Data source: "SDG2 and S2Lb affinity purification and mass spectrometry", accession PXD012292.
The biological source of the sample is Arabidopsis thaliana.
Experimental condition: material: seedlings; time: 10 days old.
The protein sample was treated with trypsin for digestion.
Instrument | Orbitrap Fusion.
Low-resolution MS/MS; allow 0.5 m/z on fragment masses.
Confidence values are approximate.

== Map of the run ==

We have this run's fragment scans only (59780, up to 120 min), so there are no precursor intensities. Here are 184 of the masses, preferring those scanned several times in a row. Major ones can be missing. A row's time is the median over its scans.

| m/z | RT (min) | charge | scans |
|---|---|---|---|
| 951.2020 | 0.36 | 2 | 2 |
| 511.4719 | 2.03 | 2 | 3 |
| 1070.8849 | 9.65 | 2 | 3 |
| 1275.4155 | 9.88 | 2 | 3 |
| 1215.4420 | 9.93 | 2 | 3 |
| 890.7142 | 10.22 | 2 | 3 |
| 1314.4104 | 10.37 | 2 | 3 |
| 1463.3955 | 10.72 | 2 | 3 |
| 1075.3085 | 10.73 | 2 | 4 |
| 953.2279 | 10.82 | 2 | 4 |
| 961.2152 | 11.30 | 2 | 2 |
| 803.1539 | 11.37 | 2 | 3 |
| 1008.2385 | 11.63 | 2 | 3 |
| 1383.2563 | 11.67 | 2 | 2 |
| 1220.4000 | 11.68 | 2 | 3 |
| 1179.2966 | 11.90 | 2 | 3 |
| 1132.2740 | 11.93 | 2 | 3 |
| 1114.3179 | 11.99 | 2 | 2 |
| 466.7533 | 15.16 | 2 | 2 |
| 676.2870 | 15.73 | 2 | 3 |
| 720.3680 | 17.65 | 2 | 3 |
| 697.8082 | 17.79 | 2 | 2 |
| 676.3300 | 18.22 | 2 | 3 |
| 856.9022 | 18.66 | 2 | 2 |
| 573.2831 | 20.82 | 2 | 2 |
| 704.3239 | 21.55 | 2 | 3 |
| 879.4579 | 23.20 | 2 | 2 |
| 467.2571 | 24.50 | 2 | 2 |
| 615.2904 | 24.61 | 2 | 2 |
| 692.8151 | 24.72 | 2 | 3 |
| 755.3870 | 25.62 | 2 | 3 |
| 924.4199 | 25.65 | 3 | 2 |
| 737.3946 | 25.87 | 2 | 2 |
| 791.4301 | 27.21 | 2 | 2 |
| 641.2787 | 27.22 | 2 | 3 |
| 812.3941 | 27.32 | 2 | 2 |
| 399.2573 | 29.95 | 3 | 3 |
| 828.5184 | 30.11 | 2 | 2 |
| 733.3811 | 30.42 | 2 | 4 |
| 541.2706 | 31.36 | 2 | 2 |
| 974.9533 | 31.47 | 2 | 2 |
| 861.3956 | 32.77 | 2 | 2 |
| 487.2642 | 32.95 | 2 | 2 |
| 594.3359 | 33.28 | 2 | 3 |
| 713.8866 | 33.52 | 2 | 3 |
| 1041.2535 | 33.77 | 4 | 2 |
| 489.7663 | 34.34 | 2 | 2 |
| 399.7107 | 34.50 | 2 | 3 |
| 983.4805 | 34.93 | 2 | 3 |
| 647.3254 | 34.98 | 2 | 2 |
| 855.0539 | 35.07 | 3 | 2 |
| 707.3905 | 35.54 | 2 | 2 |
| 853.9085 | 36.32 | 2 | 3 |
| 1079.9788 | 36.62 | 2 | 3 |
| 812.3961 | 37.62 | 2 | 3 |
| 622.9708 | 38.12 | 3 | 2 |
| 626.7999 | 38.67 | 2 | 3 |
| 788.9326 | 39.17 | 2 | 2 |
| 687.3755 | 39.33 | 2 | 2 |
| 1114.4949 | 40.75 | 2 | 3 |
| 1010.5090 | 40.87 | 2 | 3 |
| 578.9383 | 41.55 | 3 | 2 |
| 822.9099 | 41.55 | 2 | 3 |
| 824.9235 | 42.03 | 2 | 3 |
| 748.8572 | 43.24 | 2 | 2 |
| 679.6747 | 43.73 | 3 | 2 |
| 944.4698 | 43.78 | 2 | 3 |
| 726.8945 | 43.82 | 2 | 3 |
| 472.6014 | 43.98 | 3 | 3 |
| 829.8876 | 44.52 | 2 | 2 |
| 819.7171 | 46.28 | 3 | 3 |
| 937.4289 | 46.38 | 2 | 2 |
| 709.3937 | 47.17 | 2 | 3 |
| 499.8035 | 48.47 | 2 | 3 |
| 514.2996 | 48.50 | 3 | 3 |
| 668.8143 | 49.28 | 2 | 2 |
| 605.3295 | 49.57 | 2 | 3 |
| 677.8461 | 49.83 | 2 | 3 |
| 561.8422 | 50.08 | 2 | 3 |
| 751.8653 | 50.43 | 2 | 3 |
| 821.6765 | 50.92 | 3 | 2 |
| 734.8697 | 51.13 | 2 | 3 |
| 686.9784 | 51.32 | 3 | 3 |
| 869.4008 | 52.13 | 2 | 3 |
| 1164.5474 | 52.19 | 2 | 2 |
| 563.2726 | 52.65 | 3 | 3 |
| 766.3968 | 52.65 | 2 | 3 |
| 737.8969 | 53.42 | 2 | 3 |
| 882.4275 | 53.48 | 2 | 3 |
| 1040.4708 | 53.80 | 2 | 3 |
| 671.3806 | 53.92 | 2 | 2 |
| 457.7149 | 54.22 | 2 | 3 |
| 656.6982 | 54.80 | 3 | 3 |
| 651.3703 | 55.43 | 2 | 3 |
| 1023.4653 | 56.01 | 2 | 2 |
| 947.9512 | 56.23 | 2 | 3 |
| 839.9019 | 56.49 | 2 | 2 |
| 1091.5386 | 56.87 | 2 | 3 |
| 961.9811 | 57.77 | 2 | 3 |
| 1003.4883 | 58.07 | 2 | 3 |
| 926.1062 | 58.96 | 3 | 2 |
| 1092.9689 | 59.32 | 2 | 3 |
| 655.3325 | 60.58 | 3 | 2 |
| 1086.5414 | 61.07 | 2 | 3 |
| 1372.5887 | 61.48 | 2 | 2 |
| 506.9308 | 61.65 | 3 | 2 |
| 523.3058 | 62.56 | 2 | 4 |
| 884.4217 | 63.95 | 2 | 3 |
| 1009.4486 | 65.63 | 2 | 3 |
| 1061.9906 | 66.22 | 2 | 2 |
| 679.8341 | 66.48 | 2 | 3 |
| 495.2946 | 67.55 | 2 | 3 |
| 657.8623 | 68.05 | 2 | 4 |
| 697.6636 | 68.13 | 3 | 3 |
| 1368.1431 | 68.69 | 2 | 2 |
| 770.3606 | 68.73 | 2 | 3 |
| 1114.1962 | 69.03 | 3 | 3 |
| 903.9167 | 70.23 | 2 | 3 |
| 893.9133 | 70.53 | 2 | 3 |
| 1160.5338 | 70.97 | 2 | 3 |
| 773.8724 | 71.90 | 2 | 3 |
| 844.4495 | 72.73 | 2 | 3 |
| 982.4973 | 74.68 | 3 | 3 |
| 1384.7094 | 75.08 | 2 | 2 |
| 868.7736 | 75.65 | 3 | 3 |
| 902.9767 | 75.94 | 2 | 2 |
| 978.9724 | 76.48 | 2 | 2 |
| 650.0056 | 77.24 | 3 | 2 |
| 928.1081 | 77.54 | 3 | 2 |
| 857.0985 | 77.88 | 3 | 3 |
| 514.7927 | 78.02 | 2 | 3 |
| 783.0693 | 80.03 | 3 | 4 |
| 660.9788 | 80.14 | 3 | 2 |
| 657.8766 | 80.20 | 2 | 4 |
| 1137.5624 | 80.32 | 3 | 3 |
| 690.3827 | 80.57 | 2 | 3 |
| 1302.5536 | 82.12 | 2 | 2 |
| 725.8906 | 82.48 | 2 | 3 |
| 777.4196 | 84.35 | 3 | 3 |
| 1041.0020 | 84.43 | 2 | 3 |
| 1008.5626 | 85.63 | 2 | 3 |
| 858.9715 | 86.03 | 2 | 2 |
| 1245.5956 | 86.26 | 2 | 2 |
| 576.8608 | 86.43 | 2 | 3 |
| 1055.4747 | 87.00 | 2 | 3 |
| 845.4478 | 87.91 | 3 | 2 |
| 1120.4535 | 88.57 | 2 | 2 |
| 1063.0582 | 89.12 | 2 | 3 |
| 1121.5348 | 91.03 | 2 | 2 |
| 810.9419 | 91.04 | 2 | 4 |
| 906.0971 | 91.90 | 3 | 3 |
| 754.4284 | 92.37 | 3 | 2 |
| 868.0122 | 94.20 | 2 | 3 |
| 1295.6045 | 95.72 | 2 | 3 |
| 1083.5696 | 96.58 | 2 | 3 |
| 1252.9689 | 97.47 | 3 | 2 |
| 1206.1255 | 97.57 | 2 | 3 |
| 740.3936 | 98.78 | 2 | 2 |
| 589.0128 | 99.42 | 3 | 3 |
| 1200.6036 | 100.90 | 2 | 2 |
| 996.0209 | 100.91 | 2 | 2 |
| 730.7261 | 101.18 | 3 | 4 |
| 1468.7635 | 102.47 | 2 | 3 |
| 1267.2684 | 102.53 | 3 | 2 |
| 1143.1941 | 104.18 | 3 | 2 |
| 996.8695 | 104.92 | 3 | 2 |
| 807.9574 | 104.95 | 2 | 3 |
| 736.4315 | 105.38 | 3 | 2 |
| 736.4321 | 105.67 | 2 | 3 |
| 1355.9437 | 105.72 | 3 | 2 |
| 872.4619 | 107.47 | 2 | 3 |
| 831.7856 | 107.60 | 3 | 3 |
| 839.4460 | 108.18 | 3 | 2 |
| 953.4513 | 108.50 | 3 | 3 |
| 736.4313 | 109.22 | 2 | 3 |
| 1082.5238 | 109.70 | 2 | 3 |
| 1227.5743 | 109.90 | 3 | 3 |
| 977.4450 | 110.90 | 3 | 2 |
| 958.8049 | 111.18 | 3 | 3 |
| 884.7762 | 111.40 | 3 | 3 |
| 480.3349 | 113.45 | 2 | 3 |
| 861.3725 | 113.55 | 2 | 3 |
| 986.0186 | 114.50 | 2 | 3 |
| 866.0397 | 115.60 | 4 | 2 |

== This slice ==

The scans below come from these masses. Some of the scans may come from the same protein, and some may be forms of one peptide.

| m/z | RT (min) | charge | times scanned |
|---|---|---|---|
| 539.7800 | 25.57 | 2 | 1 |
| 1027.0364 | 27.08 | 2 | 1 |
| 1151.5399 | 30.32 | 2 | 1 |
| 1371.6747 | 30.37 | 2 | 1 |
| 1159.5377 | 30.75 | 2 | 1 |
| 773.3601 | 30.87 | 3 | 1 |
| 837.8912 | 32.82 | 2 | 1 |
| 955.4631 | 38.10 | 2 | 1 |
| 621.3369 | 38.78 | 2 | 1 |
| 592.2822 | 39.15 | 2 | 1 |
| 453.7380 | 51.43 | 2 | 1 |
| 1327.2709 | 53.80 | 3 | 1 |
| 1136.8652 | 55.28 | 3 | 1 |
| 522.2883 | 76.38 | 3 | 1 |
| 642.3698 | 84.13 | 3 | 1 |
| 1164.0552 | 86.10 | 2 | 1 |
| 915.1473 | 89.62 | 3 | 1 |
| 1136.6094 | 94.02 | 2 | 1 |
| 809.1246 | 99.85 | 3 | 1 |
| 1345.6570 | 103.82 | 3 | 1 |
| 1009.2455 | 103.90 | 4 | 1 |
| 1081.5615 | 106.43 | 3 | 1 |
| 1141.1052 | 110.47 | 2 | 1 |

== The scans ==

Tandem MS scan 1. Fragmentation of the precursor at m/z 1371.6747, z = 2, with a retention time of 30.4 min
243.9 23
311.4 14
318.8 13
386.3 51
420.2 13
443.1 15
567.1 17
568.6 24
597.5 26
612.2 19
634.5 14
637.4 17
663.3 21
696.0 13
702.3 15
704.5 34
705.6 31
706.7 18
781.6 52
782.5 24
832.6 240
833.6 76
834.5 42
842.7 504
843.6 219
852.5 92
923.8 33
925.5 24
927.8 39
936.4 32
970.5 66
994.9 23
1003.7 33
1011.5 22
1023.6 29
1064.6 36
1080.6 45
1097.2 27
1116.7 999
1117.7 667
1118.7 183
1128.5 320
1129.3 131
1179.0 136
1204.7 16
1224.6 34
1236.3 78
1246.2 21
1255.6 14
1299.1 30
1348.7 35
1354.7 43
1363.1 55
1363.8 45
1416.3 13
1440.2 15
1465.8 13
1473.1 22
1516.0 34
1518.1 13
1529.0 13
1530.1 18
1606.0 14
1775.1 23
Peak annotations: 386.3 y4, 781.6 y8, 782.5 y8 13C, 852.5 y9, 923.8 y10, 925.5 b10, 994.9 y11, 1128.5 y25(2+), 1179.0 y26(2+) or b26(2+), 1236.3 y27(2+), 1354.7 y15
Putative peptide: AAEDTPPATASSDSSSTTAAAAPAKVPAAK (fairly high, 90%)
From: Photosystem I reaction center subunit IV B, chloroplastic (PSAE2, Q9S714)

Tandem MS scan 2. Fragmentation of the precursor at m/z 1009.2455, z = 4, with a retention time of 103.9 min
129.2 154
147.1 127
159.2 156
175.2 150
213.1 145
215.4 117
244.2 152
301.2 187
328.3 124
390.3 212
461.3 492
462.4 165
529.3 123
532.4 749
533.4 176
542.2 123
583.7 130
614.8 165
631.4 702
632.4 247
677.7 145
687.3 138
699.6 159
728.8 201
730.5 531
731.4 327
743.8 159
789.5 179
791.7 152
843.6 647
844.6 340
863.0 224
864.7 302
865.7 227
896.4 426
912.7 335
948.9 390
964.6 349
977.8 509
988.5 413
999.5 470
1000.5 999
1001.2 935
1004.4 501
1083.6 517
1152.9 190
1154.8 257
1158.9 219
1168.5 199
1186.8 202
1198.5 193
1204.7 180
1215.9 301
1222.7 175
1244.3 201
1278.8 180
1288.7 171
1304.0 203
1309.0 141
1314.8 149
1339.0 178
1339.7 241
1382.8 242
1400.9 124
Peak annotations: 159.2 b2, 175.2 y1, 390.3 y3, 461.3 y4, 462.4 y4 13C, 532.4 y5, 533.4 y5 13C, 631.4 y6, 632.4 y6 13C, 730.5 y7, 731.4 y7 13C, 843.6 y8, 844.6 y8 13C, 864.7 b17(2+), 977.8 b19(2+), 999.5 y10, 1083.6 b21-H2O(2+) or y11-NH3, 1215.9 b23(2+), 1244.3 b24(2+), 1400.9 y14
Putative peptide: GTGIGGGNDEREQTLNQLLTEMDGFEGNTGVIVVAATNR (fairly high, 90%)
From: ATP-dependent zinc metalloprotease FTSH 2, chloroplastic (FTSH2, O80860) (or a close relative)

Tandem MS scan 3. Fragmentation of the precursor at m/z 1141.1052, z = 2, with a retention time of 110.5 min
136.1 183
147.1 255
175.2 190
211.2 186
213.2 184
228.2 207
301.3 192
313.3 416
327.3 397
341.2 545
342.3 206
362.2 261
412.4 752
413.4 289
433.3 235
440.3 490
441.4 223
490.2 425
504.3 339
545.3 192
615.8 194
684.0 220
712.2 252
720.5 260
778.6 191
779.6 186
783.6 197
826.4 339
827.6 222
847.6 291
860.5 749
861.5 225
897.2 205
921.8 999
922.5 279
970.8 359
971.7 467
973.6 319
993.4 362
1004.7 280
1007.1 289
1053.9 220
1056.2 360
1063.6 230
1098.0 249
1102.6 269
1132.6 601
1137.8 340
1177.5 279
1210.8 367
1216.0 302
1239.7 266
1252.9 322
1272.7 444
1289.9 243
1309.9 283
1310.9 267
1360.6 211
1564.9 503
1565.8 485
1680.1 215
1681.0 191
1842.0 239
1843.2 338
Peak annotations: 147.1 y1, 228.2 b3, 313.3 a4, 341.2 b4, 440.3 b5, 545.3 y5-H2O, 860.5 y8, 861.5 y8 13C, 921.8 y17(2+), 973.6 y9, 1056.2 y20(2+), 1102.6 y10, 1132.6 precursor-H2O(2+), 1272.7 y12, 1842.0 y17, 1843.2 y17 13C
Putative peptide: GIGIVPDELDGLELPVTADVMK (fairly high, 90%)
From: Transcription termination factor MTERF4, chloroplastic (MTERF4, Q9ZT96)

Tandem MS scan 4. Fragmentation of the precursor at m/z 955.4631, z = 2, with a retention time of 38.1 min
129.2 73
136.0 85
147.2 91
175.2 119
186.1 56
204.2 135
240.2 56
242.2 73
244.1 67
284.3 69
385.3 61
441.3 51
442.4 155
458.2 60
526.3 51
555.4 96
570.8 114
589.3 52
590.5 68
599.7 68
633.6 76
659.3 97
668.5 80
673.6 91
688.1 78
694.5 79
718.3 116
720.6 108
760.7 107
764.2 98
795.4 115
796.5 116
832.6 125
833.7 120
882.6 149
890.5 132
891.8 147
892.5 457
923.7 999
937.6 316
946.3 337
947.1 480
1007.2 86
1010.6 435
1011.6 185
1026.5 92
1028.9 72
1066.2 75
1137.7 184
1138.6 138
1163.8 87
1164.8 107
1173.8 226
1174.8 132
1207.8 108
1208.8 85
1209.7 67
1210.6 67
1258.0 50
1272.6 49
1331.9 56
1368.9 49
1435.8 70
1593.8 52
Peak annotations: 129.2 y1-H2O, 136.0 imm(Y), 147.2 y1, 284.3 y2, 385.3 y3, 442.4 y4, 458.2 b5-H2O, 555.4 y5, 590.5 b6, 668.5 y6, 718.3 y13(2+), 882.6 b17(2+) or b8-H2O, 946.3 precursor-H2O(2+), 1010.6 y10, 1011.6 y10 13C, 1173.8 y11, 1174.8 y11 13C
Putative peptide: LGM[+15.9949]GTNM[+15.9949]YPSSALLGTHK (high, 99%)
From: ATPase 2, plasma membrane-type (AHA2, P19456)

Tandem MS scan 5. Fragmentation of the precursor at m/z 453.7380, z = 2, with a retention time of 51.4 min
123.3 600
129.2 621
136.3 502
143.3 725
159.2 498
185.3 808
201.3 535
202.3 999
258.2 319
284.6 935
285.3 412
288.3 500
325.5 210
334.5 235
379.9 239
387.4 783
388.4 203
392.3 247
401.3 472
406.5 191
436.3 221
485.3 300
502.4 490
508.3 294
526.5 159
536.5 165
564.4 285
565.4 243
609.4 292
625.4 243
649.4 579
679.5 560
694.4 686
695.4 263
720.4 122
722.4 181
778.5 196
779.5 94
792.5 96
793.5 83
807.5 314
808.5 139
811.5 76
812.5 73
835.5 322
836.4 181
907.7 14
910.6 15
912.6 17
Peak annotations: 129.2 b2, 258.2 b3, 288.3 y2, 325.5 y5(2+), 387.4 y3, 388.4 y3 13C, 502.4 y4, 649.4 y5, 778.5 y6, 779.5 y6 13C, 835.5 y7, 836.4 y7 13C
Putative peptide: AGEFDVRL (high, 99%)
From: AP-3 complex subunit mu (AP3M, F4I562)

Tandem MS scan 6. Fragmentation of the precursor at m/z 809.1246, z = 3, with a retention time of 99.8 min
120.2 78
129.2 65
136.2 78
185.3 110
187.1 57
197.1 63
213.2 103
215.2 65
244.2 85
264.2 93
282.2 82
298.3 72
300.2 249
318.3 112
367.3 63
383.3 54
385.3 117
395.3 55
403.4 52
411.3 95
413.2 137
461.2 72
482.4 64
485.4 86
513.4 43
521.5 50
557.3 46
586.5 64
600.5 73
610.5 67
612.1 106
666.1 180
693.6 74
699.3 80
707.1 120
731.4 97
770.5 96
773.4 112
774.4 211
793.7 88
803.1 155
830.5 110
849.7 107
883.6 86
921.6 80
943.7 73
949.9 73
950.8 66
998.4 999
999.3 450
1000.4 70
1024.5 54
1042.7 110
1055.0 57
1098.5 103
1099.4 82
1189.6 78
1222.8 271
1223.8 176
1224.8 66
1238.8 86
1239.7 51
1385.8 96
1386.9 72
Peak annotations: 129.2 y1-H2O, 136.2 imm(Y), 213.2 b2-H2O, 244.2 y2, 300.2 b3-H2O, 318.3 b3, 403.4 a4, 413.2 b4-H2O, 485.4 y4, 600.5 y5, 612.1 y11(2+), 666.1 y18(3+), 693.6 y12(2+), 770.5 y7, 849.7 y15(2+), 883.6 y8, 949.9 y17(2+), 998.4 y18(2+), 1055.0 y19(2+), 1098.5 y20(2+), 1222.8 y11, 1223.8 y11 13C, 1385.8 y12, 1386.9 y12 13C
Putative peptide: ETSLPSIIAQYPEIIGIDLKPK (high, 99%)
From: Transcription termination factor MTERF4, chloroplastic (MTERF4, Q9ZT96)

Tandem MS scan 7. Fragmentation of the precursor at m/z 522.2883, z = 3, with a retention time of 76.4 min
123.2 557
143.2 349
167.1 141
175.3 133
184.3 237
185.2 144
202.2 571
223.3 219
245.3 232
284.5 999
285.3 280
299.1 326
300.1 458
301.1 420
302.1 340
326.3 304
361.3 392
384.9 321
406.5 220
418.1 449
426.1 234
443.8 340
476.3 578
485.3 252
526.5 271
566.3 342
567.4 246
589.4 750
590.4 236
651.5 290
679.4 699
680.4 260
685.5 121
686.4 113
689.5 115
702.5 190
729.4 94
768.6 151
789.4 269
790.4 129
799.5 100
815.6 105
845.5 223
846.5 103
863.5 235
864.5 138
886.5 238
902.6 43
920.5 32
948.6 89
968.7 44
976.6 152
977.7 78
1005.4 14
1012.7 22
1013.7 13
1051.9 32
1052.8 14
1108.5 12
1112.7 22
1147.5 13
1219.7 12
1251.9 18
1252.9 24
Peak annotations: 175.3 y1, 245.3 y2-NH3, 361.3 y3, 443.8 y8(2+), 476.3 y4, 566.3 b4, 589.4 y5, 590.4 y5 13C, 679.4 b5, 680.4 b5 13C, 702.5 y6, 789.4 y7, 790.4 y7 13C, 863.5 b7, 864.5 b7 13C, 886.5 y8, 976.6 b8, 977.7 b8 13C
Putative peptide: FRDFIPSILDVSR (high, 99%)
From: ARM repeat superfamily protein (IMB4, Q8W498)

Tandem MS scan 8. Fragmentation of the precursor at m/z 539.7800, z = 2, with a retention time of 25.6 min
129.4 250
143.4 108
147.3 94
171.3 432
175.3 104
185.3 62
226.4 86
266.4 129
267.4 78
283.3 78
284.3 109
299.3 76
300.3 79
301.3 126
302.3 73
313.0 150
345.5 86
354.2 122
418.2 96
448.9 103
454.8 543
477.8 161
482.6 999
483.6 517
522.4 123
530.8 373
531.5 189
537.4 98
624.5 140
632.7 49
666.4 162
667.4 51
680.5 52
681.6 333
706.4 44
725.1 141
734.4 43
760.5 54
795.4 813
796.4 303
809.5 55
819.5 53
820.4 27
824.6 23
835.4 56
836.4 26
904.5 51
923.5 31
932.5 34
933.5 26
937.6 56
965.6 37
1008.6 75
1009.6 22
Peak annotations: 147.3 y1, 226.4 b2, 301.3 y3, 313.0 y6(2+), 354.2 b4, 418.2 y9-H2O(2+), 530.8 precursor-H2O(2+), 624.5 y6, 760.5 b8-H2O, 796.4 y8, 835.4 y9-H2O, 904.5 a10
Putative peptide: QPGATPPEPGK (high, 98%)
From: Protein ENHANCER OF LHP1 1 (EOL1, F4JF14)

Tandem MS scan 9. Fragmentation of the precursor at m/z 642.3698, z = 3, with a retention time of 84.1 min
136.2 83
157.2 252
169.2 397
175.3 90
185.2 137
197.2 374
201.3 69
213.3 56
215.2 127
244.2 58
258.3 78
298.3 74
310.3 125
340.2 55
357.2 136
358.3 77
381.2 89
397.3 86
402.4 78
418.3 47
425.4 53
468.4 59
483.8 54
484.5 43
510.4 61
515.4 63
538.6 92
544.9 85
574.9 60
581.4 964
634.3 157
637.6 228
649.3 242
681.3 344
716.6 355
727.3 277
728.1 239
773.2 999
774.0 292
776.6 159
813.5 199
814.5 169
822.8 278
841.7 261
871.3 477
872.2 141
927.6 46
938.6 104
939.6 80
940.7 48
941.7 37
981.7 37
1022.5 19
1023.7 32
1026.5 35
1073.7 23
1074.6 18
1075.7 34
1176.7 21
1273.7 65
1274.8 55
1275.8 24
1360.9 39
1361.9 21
Peak annotations: 136.2 imm(Y), 157.2 a2 or y1-H2O, 175.3 y1, 185.2 b2, 258.3 y4(2+), 381.2 b4, 425.4 y10(3+), 515.4 y4, 538.6 y8(2+), 581.4 y15(3+), 634.3 b7-H2O, 637.6 y10(2+), 681.3 y11(2+), 716.6 y12(2+), 773.2 y13(2+), 813.5 y14-H2O(2+), 822.8 y14(2+), 871.3 y15(2+), 927.6 y16(2+), 938.6 y7, 1075.7 y8, 1176.7 y9, 1273.7 y10, 1274.8 y10 13C, 1360.9 y11, 1361.9 y11 13C
Putative peptide: ALPVIASPTHYLFQIVR (high, 99%)
From: AP-3 complex subunit mu (AP3M, F4I562)

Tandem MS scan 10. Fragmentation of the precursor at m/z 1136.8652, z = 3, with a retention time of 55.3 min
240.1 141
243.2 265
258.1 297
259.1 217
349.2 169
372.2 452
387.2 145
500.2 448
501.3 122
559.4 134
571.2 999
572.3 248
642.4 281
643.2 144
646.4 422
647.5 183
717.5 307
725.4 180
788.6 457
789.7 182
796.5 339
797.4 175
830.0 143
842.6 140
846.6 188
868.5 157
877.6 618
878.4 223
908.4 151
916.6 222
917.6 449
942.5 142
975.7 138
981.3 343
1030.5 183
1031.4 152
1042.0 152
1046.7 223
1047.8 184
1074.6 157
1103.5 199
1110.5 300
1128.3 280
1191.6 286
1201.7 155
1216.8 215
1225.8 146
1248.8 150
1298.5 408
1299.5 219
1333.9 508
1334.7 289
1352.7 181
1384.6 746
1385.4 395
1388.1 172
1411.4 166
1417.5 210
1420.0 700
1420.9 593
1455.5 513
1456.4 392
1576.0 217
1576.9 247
Peak annotations: 243.2 b2, 349.2 y3, 372.2 b3, 500.2 b4, 501.3 b4 13C, 571.2 b5, 572.3 b5 13C, 642.4 b6, 643.2 b6 13C, 646.4 y6, 647.5 y6 13C, 717.5 y7, 725.4 b7-H2O, 788.6 y15(2+), 796.5 b8-H2O, 846.6 y8, 908.4 b17-H2O(2+), 916.6 y17(2+), 917.6 y9, 981.3 y18(2+), 1030.5 b19(2+) or y19(2+), 1046.7 y10, 1047.8 y10 13C, 1191.6 b11, 1248.8 y12, 1298.5 y24(2+), 1333.9 y25(2+), 1384.6 y26(2+), 1420.0 y27(2+), 1455.5 y28(2+), 1576.0 y15, 1576.9 y15 13C
Putative peptide: [+42.0106]-AEEQAATAM[+15.9949]ETSAVEKQPETTTEAEAPSLTTK (high, 99%)
From: AT3G11930 protein (At3g11930, B9DG73)

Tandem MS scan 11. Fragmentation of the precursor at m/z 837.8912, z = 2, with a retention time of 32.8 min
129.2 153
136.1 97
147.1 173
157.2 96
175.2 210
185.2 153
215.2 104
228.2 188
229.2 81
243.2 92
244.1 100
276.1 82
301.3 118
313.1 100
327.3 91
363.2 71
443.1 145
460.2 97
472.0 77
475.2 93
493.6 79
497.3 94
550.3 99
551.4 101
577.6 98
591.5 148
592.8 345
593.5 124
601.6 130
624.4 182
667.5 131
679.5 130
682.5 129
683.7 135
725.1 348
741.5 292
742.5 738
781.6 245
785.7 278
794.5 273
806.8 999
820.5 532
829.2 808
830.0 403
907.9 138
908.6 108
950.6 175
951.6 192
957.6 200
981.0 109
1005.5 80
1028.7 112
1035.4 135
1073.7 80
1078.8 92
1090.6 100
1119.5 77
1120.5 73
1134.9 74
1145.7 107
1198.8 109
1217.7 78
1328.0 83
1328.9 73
Compared with scan 8, this peptide measures about 596.22 Da heavier. The peaks in common include that scan's y1, y3 and y6.
Peak annotations: 129.2 y1-H2O, 147.1 y1, 276.1 b2, 301.3 y3, 363.2 b3, 624.4 y6, 725.1 b6 or y7, 794.5 a7, 829.2 precursor-H2O(2+), 950.6 y10 or b9, 1078.8 y11, 1217.7 a12
Putative peptide: M[+15.9949]QSSFQPGATPPEPGK (fairly high, 90%)
From: Protein ENHANCER OF LHP1 1 (EOL1, F4JF14)

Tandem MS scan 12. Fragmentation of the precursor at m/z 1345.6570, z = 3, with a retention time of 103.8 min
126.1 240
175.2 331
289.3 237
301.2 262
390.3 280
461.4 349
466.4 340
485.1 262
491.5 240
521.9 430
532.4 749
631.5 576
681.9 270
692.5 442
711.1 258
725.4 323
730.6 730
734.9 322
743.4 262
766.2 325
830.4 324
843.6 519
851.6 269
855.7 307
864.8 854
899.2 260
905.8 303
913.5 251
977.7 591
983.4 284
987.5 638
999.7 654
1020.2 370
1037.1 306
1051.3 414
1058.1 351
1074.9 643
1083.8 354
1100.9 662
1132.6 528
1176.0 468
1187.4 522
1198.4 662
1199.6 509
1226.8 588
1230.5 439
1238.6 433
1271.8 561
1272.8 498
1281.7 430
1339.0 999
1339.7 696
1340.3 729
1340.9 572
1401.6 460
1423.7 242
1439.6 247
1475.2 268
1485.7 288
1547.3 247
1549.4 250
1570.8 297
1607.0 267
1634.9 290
Peak annotations: 175.2 y1, 289.3 y2, 390.3 y3, 461.4 y4, 532.4 y5, 631.5 y6, 730.6 y7, 743.4 b15(2+), 843.6 y8, 977.7 b19(2+), 999.7 y10, 1100.9 y11, 1271.8 y13, 1272.8 y13 13C, 1339.7 precursor-H2O(3+)
Putative peptide: GTGIGGGNDEREQTLNQLLTEMDGFEGNTGVIVVAATNR with an M+1 precursor (medium, 65%) or GTGIGGGNDEREQTLNQLLTEMDGFEGN[+0.9840]TGVIVVAATNR (very low, 20%)
The 1 Da shift has two readings: isotope or deamidation.
From: ATP-dependent zinc metalloprotease FTSH 2, chloroplastic (FTSH2, O80860) (or a close relative)

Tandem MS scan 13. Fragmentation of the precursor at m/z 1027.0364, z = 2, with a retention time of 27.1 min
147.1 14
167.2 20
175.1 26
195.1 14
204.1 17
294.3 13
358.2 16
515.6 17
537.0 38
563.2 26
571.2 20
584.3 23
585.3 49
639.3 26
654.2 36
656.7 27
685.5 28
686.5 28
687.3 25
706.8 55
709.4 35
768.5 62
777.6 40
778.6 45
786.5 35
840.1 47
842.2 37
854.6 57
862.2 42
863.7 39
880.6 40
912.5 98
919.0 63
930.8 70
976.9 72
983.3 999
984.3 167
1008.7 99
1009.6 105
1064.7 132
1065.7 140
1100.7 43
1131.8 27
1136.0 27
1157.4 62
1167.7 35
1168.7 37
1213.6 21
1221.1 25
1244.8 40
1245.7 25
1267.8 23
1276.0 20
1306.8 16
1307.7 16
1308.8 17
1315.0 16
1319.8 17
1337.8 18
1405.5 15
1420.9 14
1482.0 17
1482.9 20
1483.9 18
Peak annotations: none made
Putative peptide: unassigned

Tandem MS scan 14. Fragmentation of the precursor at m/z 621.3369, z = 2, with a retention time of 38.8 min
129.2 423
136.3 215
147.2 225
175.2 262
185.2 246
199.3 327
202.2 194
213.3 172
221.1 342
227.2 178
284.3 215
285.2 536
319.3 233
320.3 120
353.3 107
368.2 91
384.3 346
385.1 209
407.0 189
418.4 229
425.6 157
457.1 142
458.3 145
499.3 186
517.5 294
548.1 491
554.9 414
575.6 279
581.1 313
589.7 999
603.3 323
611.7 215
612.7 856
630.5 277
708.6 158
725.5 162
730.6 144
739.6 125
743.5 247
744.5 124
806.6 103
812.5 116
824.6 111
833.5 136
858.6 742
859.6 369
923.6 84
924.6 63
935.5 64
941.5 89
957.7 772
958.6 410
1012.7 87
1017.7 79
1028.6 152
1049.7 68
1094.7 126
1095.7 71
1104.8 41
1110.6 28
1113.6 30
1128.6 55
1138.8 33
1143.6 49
Peak annotations: 175.2 y1, 285.2 b2, 319.3 y3, 384.3 b3, 418.4 y4, 499.3 b4, 517.5 y5, 548.1 y10(2+), 612.7 precursor-H2O(2+), 630.5 y6, 725.5 b6, 743.5 y7, 744.5 y7 13C, 806.6 b7-H2O, 824.6 b7, 858.6 y8, 859.6 y8 13C, 923.6 b8, 924.6 b8 13C, 957.7 y9, 958.6 y9 13C, 1049.7 b10-H2O, 1094.7 y10, 1095.7 y10 13C
Putative peptide: M[+15.9949]HVDLLVVGSR (high, 99%)
From: AT3G11930 protein (At3g11930, B9DG73)

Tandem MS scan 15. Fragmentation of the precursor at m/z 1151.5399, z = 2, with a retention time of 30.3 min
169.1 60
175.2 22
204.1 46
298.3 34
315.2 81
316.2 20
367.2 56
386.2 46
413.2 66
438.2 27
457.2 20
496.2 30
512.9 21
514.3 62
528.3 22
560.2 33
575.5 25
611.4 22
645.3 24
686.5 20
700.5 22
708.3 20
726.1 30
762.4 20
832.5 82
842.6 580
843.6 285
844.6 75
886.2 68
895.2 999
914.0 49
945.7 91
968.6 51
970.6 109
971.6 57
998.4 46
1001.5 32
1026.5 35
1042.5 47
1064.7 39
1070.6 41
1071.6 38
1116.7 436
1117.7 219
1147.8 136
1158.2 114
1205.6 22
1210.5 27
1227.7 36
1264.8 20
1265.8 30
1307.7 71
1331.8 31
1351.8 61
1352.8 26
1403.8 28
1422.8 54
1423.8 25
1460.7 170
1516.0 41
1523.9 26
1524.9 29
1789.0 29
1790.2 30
Peak annotations: 169.1 b2, 315.2 y3, 386.2 y4, 413.2 b4, 457.2 y5, 496.2 b5-H2O, 514.3 b5, 528.3 y6, 611.4 b6, 700.5 y8, 708.3 b7, 895.2 y20(2+), 945.7 y21(2+), 1264.8 y14, 1351.8 y15, 1352.8 y15 13C, 1422.8 y16, 1423.8 y16 13C, 1523.9 y17, 1524.9 y17 13C, 1789.0 y20
Putative peptide: [+26.0157]-AAEDTPPATASSDSSSTTAAAAPAK (medium, 80%)
From: Photosystem I reaction center subunit IV B, chloroplastic (PSAE2, Q9S714), if the peptide is right

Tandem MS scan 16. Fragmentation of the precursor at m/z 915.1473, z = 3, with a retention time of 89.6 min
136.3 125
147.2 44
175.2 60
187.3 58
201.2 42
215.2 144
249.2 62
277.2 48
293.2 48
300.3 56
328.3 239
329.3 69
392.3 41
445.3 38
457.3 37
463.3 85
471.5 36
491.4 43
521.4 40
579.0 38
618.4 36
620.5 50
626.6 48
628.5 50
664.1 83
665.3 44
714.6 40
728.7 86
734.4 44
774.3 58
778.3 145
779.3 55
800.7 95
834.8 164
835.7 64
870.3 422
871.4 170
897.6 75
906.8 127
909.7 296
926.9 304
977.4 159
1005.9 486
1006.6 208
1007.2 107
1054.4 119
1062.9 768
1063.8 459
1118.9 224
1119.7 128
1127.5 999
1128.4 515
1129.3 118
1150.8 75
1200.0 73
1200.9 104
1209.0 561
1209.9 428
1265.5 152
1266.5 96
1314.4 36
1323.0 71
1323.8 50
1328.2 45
Peak annotations: 136.3 imm(Y), 175.2 y1, 187.3 a2, 215.2 b2, 300.3 a3, 328.3 b3, 463.3 a4, 491.4 b4, 579.0 y10(2+), 620.5 b5, 628.5 y11(2+), 664.1 y12(2+), 728.7 y13(2+), 734.4 b6, 778.3 y14(2+), 834.8 y15(2+), 870.3 y16(2+), 926.9 y17(2+), 977.4 y18(2+), 1005.9 y19(2+), 1062.9 y20(2+), 1127.5 y21(2+), 1209.0 y22(2+), 1265.5 y23(2+), 1323.0 y24(2+)
Putative peptide: VDLYENGTIAIVEAVSPELGNRVER (high, 99%)
From: ATP-dependent zinc metalloprotease FTSH 2, chloroplastic (FTSH2, O80860)

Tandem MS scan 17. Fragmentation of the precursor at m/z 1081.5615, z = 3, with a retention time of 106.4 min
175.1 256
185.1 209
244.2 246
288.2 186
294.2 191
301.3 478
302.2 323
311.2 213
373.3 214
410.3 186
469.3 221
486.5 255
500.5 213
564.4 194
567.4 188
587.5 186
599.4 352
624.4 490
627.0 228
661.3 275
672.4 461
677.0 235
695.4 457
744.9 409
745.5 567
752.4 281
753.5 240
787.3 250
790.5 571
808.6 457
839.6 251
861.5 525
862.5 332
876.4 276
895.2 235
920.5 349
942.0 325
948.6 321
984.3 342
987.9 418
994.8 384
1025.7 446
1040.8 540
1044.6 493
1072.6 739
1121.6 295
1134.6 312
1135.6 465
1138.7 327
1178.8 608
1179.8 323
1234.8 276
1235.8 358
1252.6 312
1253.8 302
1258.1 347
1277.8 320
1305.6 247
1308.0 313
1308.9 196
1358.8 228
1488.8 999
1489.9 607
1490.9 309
Peak annotations: 294.2 y2, 469.3 b5-NH3, 486.5 b5, 567.4 y5, 587.5 b6, 624.4 y6, 695.4 y7, 744.9 y15(2+), 808.6 y8, 861.5 b8-NH3, 862.5 b8-NH3 13C, 1178.8 y12, 1179.8 y12 13C, 1277.8 y13, 1488.8 y15, 1489.9 y15 13C
Putative peptide: TAELATQYYINPATSQPNVSGLILAGSADFK with an M+2 precursor (low, 60%) or TAELATQYYIN[+0.9840]PATSQPNVSGLILAGSADFK with an M+1 precursor (very low, 10%) or TAELATQYYINPATSQPN[+0.9840]VSGLILAGSADFK with an M+1 precursor (very low, 10%) or TAELATQYYINPATSQ[+0.9840]PNVSGLILAGSADFK with an M+1 precursor (very low, 5%)
The 1 Da shift has two readings: isotope or deamidation.
From: Eukaryotic peptide chain release factor subunit 1-1 (ERF1-1, Q39097)

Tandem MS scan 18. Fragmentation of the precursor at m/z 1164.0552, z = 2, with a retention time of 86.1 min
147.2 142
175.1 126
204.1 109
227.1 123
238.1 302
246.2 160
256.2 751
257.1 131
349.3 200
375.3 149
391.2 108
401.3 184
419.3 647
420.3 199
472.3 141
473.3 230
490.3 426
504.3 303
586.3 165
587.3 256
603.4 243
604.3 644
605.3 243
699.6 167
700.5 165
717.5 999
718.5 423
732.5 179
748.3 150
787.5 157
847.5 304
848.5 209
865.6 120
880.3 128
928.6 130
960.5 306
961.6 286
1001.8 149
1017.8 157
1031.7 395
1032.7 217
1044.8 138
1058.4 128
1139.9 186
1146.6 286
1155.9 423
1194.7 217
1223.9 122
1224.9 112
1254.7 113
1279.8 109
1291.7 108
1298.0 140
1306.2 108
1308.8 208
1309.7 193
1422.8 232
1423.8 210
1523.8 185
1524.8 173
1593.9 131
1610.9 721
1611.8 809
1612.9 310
Peak annotations: 147.2 y1, 246.2 y2, 256.2 b2, 375.3 y3, 391.2 a3, 401.3 b3-H2O, 419.3 b3, 420.3 b3 13C, 472.3 b4-H2O, 473.3 b4-NH3, 490.3 b4, 504.3 y4, 586.3 b5-H2O, 587.3 b5-NH3, 603.4 y5, 604.3 b5, 605.3 b5 13C, 717.5 b6, 718.5 b6 13C, 732.5 y6, 787.5 b7-NH3, 847.5 y7, 848.5 y7 13C, 960.5 y8, 1031.7 y9, 1032.7 y9 13C, 1194.7 y10, 1291.7 y11-NH3, 1308.8 y11, 1309.7 y11 13C, 1422.8 y12, 1423.8 y12 13C, 1523.8 y13, 1524.8 y13 13C, 1610.9 y14, 1611.8 y14 13C
Putative peptide: [+42.0106]-VNYANISTNNYALDEVEEVK (medium, 75%)
From: Photosystem I reaction center subunit IV B, chloroplastic (PSAE2, Q9S714), if the peptide is right

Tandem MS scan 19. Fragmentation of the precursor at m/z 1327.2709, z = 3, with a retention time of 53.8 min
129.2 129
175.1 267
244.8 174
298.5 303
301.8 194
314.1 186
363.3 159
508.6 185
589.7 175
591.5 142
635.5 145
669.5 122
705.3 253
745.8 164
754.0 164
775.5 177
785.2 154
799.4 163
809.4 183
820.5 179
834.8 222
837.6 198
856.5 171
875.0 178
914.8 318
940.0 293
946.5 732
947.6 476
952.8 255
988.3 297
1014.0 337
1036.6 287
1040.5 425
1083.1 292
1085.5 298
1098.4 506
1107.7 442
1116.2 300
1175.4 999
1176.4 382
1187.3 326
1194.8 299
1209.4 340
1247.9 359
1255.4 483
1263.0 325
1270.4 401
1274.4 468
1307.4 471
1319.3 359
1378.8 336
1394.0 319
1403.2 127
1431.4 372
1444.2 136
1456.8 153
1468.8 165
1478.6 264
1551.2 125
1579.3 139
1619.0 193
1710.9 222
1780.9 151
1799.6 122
Peak annotations: none made
Putative peptide: unassigned

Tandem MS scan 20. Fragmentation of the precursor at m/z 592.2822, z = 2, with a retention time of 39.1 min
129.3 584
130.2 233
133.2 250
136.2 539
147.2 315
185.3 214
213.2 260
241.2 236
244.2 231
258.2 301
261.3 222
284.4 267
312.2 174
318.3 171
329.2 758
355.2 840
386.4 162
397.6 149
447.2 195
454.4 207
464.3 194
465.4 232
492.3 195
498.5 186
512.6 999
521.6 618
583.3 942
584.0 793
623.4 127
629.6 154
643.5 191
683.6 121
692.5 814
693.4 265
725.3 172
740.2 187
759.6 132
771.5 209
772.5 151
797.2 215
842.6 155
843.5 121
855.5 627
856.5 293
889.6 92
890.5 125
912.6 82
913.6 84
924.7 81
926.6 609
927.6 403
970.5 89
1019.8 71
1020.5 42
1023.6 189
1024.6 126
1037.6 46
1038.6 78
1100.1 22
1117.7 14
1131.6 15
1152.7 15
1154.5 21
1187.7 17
Peak annotations: 129.3 y1-H2O, 133.2 a1, 136.2 imm(Y), 147.2 y1, 244.2 y2-NH3, 258.2 b2, 261.3 y2, 318.3 y3, 329.2 b3, 447.2 y4-H2O, 464.3 a4, 465.4 y4, 492.3 b4, 512.6 y9(2+), 583.3 precursor-H2O(2+), 692.5 y6, 693.4 y6 13C, 855.5 y7, 856.5 y7 13C, 926.6 y8, 927.6 y8 13C, 1023.6 y9, 1024.6 y9 13C, 1037.6 b9
Putative peptide: C[+57.0215]PAYINFGNK (high, 99%)
From: NDR1/HIN1-like protein 1 (NHL1, Q9SRN0)

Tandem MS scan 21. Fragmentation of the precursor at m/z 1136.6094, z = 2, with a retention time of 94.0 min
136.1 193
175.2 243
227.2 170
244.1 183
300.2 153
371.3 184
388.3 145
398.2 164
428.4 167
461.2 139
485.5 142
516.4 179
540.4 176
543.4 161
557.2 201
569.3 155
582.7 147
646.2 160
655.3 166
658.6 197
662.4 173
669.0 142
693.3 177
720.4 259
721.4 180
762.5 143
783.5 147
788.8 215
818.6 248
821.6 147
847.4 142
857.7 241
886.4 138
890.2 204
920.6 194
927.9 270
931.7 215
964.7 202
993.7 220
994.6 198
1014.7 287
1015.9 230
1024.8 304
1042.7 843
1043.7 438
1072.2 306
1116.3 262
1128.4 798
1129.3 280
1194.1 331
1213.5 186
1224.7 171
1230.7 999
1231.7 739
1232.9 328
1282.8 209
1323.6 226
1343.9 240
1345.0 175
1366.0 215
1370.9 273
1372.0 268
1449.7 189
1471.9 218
Peak annotations: 227.2 b2-NH3, 244.1 b2, 371.3 y3-NH3, 388.3 y3, 516.4 y4, 655.3 b6-NH3, 762.5 y6, 783.5 b7-H2O, 857.7 y14(2+), 964.7 y16(2+), 1024.8 b9-H2O, 1042.7 b9, 1043.7 b9 13C, 1230.7 y10, 1231.7 y10 13C, 1343.9 y11, 1345.0 y11 13C, 1471.9 y12
Putative peptide: NETVDLEKIPIEEVFQQLK (high, 99%)
From: ATPase 2, plasma membrane-type (AHA2, P19456) (or a close relative)

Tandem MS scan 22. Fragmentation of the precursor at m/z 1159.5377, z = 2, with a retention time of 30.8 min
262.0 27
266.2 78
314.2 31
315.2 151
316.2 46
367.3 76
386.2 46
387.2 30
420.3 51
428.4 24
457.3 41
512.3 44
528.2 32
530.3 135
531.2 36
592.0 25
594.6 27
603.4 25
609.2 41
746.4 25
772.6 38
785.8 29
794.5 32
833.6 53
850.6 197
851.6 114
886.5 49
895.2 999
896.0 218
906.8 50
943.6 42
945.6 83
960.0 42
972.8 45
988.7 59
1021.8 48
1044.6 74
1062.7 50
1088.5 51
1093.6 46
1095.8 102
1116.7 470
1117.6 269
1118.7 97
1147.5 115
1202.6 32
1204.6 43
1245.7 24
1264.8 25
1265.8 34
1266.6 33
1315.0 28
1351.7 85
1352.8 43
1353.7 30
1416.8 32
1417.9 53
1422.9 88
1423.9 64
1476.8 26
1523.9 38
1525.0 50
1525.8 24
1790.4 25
Peak annotations: 314.2 b3, 315.2 y3, 386.2 y4, 457.3 y5, 512.3 b5-H2O, 528.2 y6, 530.3 b5, 531.2 b5 13C, 609.2 b6-H2O, 895.2 y20(2+), 945.6 y21(2+), 1044.6 y12-H2O, 1062.7 y12, 1264.8 y14, 1351.7 y15, 1352.8 y15 13C, 1422.9 y16, 1423.9 y16 13C, 1523.9 y17
Putative peptide: [+42.0106]-AAEDTPPATASSDSSSTTAAAAPAK (medium, 75%)
From: Photosystem I reaction center subunit IV B, chloroplastic (PSAE2, Q9S714), if the peptide is right

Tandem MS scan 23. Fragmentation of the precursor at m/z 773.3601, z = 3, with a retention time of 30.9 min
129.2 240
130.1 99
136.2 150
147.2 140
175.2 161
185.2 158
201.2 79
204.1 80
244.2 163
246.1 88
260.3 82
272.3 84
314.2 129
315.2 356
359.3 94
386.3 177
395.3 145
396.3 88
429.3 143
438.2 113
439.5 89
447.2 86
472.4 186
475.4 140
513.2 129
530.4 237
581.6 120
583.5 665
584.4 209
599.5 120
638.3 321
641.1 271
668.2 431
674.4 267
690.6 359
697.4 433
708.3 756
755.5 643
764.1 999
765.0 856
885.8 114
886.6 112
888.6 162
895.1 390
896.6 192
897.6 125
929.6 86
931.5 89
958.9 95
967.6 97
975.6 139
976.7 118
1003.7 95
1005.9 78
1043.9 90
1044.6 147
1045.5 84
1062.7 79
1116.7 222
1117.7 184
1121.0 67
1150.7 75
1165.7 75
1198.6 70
Peak annotations: 129.2 y1-H2O, 147.2 y1, 185.2 b2, 201.2 y2-NH3, 314.2 b3, 315.2 y3, 386.3 y4, 429.3 b4, 530.4 b5, 599.5 y7, 888.6 y10, 895.1 y20(2+), 931.5 b20(2+), 975.6 y11, 1044.6 y12-H2O, 1045.5 y12-H2O 13C, 1062.7 y12
Putative peptide: [+42.0106]-AAEDTPPATASSDSSSTTAAAAPAK (medium, 80%)
From: Photosystem I reaction center subunit IV B, chloroplastic (PSAE2, Q9S714), if the peptide is right

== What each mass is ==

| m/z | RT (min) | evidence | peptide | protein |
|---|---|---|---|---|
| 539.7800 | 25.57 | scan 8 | QPGATPPEPGK | EOL1 |
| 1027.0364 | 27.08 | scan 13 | unassigned | - |
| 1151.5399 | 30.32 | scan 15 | [+26.0157]-AAEDTPPATASSDSSSTTAAAAPAK (uncertain) | PSAE2, if the peptide is right |
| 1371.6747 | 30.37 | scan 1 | AAEDTPPATASSDSSSTTAAAAPAKVPAAK | PSAE2 |
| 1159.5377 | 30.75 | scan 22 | [+42.0106]-AAEDTPPATASSDSSSTTAAAAPAK (uncertain) | PSAE2, if the peptide is right |
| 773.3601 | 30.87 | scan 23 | [+42.0106]-AAEDTPPATASSDSSSTTAAAAPAK (uncertain) | PSAE2, if the peptide is right |
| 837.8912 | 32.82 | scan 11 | M[+15.9949]QSSFQPGATPPEPGK | EOL1 |
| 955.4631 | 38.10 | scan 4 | LGM[+15.9949]GTNM[+15.9949]YPSSALLGTHK | AHA2 |
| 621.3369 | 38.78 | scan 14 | M[+15.9949]HVDLLVVGSR | AT3G11930 protein (B9DG73) |
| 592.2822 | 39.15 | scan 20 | C[+57.0215]PAYINFGNK | NHL1 |
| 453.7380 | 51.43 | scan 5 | AGEFDVRL | AP3M |
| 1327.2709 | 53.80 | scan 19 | unassigned | - |
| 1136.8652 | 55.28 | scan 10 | [+42.0106]-AEEQAATAM[+15.9949]ETSAVEKQPETTTEAEAPSLTTK | AT3G11930 protein (B9DG73) |
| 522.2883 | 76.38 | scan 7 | FRDFIPSILDVSR | IMB4 |
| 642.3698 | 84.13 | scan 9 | ALPVIASPTHYLFQIVR | AP3M |
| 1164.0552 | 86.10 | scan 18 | [+42.0106]-VNYANISTNNYALDEVEEVK (uncertain) | PSAE2, if the peptide is right |
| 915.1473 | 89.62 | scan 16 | VDLYENGTIAIVEAVSPELGNRVER | FTSH2 |
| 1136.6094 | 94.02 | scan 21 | NETVDLEKIPIEEVFQQLK | AHA2 (or a close relative) |
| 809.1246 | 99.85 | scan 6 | ETSLPSIIAQYPEIIGIDLKPK | MTERF4 |
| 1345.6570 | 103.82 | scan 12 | GTGIGGGNDEREQTLNQLLTEMDGFEGNTGVIVVAATNR with an M+1 precursor (uncertain) | FTSH2 (or a close relative) |
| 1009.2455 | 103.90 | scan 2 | GTGIGGGNDEREQTLNQLLTEMDGFEGNTGVIVVAATNR | FTSH2 (or a close relative) |
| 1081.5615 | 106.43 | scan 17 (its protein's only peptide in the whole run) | TAELATQYYINPATSQPNVSGLILAGSADFK with an M+2 precursor (uncertain) | ERF1-1 (rests on one peptide) |
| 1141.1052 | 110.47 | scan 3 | GIGIVPDELDGLELPVTADVMK | MTERF4 |

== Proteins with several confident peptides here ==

- Scans 2, 12 and 16: 2 peptides of ATP-dependent zinc metalloprotease FTSH 2, chloroplastic (FTSH2, O80860). These scans cover residues 109-133 and 336-374 of its 695 residues. 1 of the peptides could also come from a close relative.
- Scans 3 and 6: 2 peptides of Transcription termination factor MTERF4, chloroplastic (MTERF4, Q9ZT96). These scans cover residues 127-148 and 337-358 of its 541 residues.
- Scans 4 and 21: 2 peptides of ATPase 2, plasma membrane-type (AHA2, P19456). These scans cover residues 9-27 and 525-542 of its 948 residues. 1 of the peptides could also come from a close relative.
- Scans 5 and 9: 2 peptides of AP-3 complex subunit mu (AP3M, F4I562). These scans cover residues 46-62 and 408-415 of its 415 residues.
- Scans 8 and 11: 2 peptides of Protein ENHANCER OF LHP1 1 (EOL1, F4JF14). These scans cover residues 429-444 of its 953 residues.
- Scans 10 and 14: 2 peptides of AT3G11930 protein (At3g11930, B9DG73). These scans cover residues 2-33 and 154-164 of its 226 residues.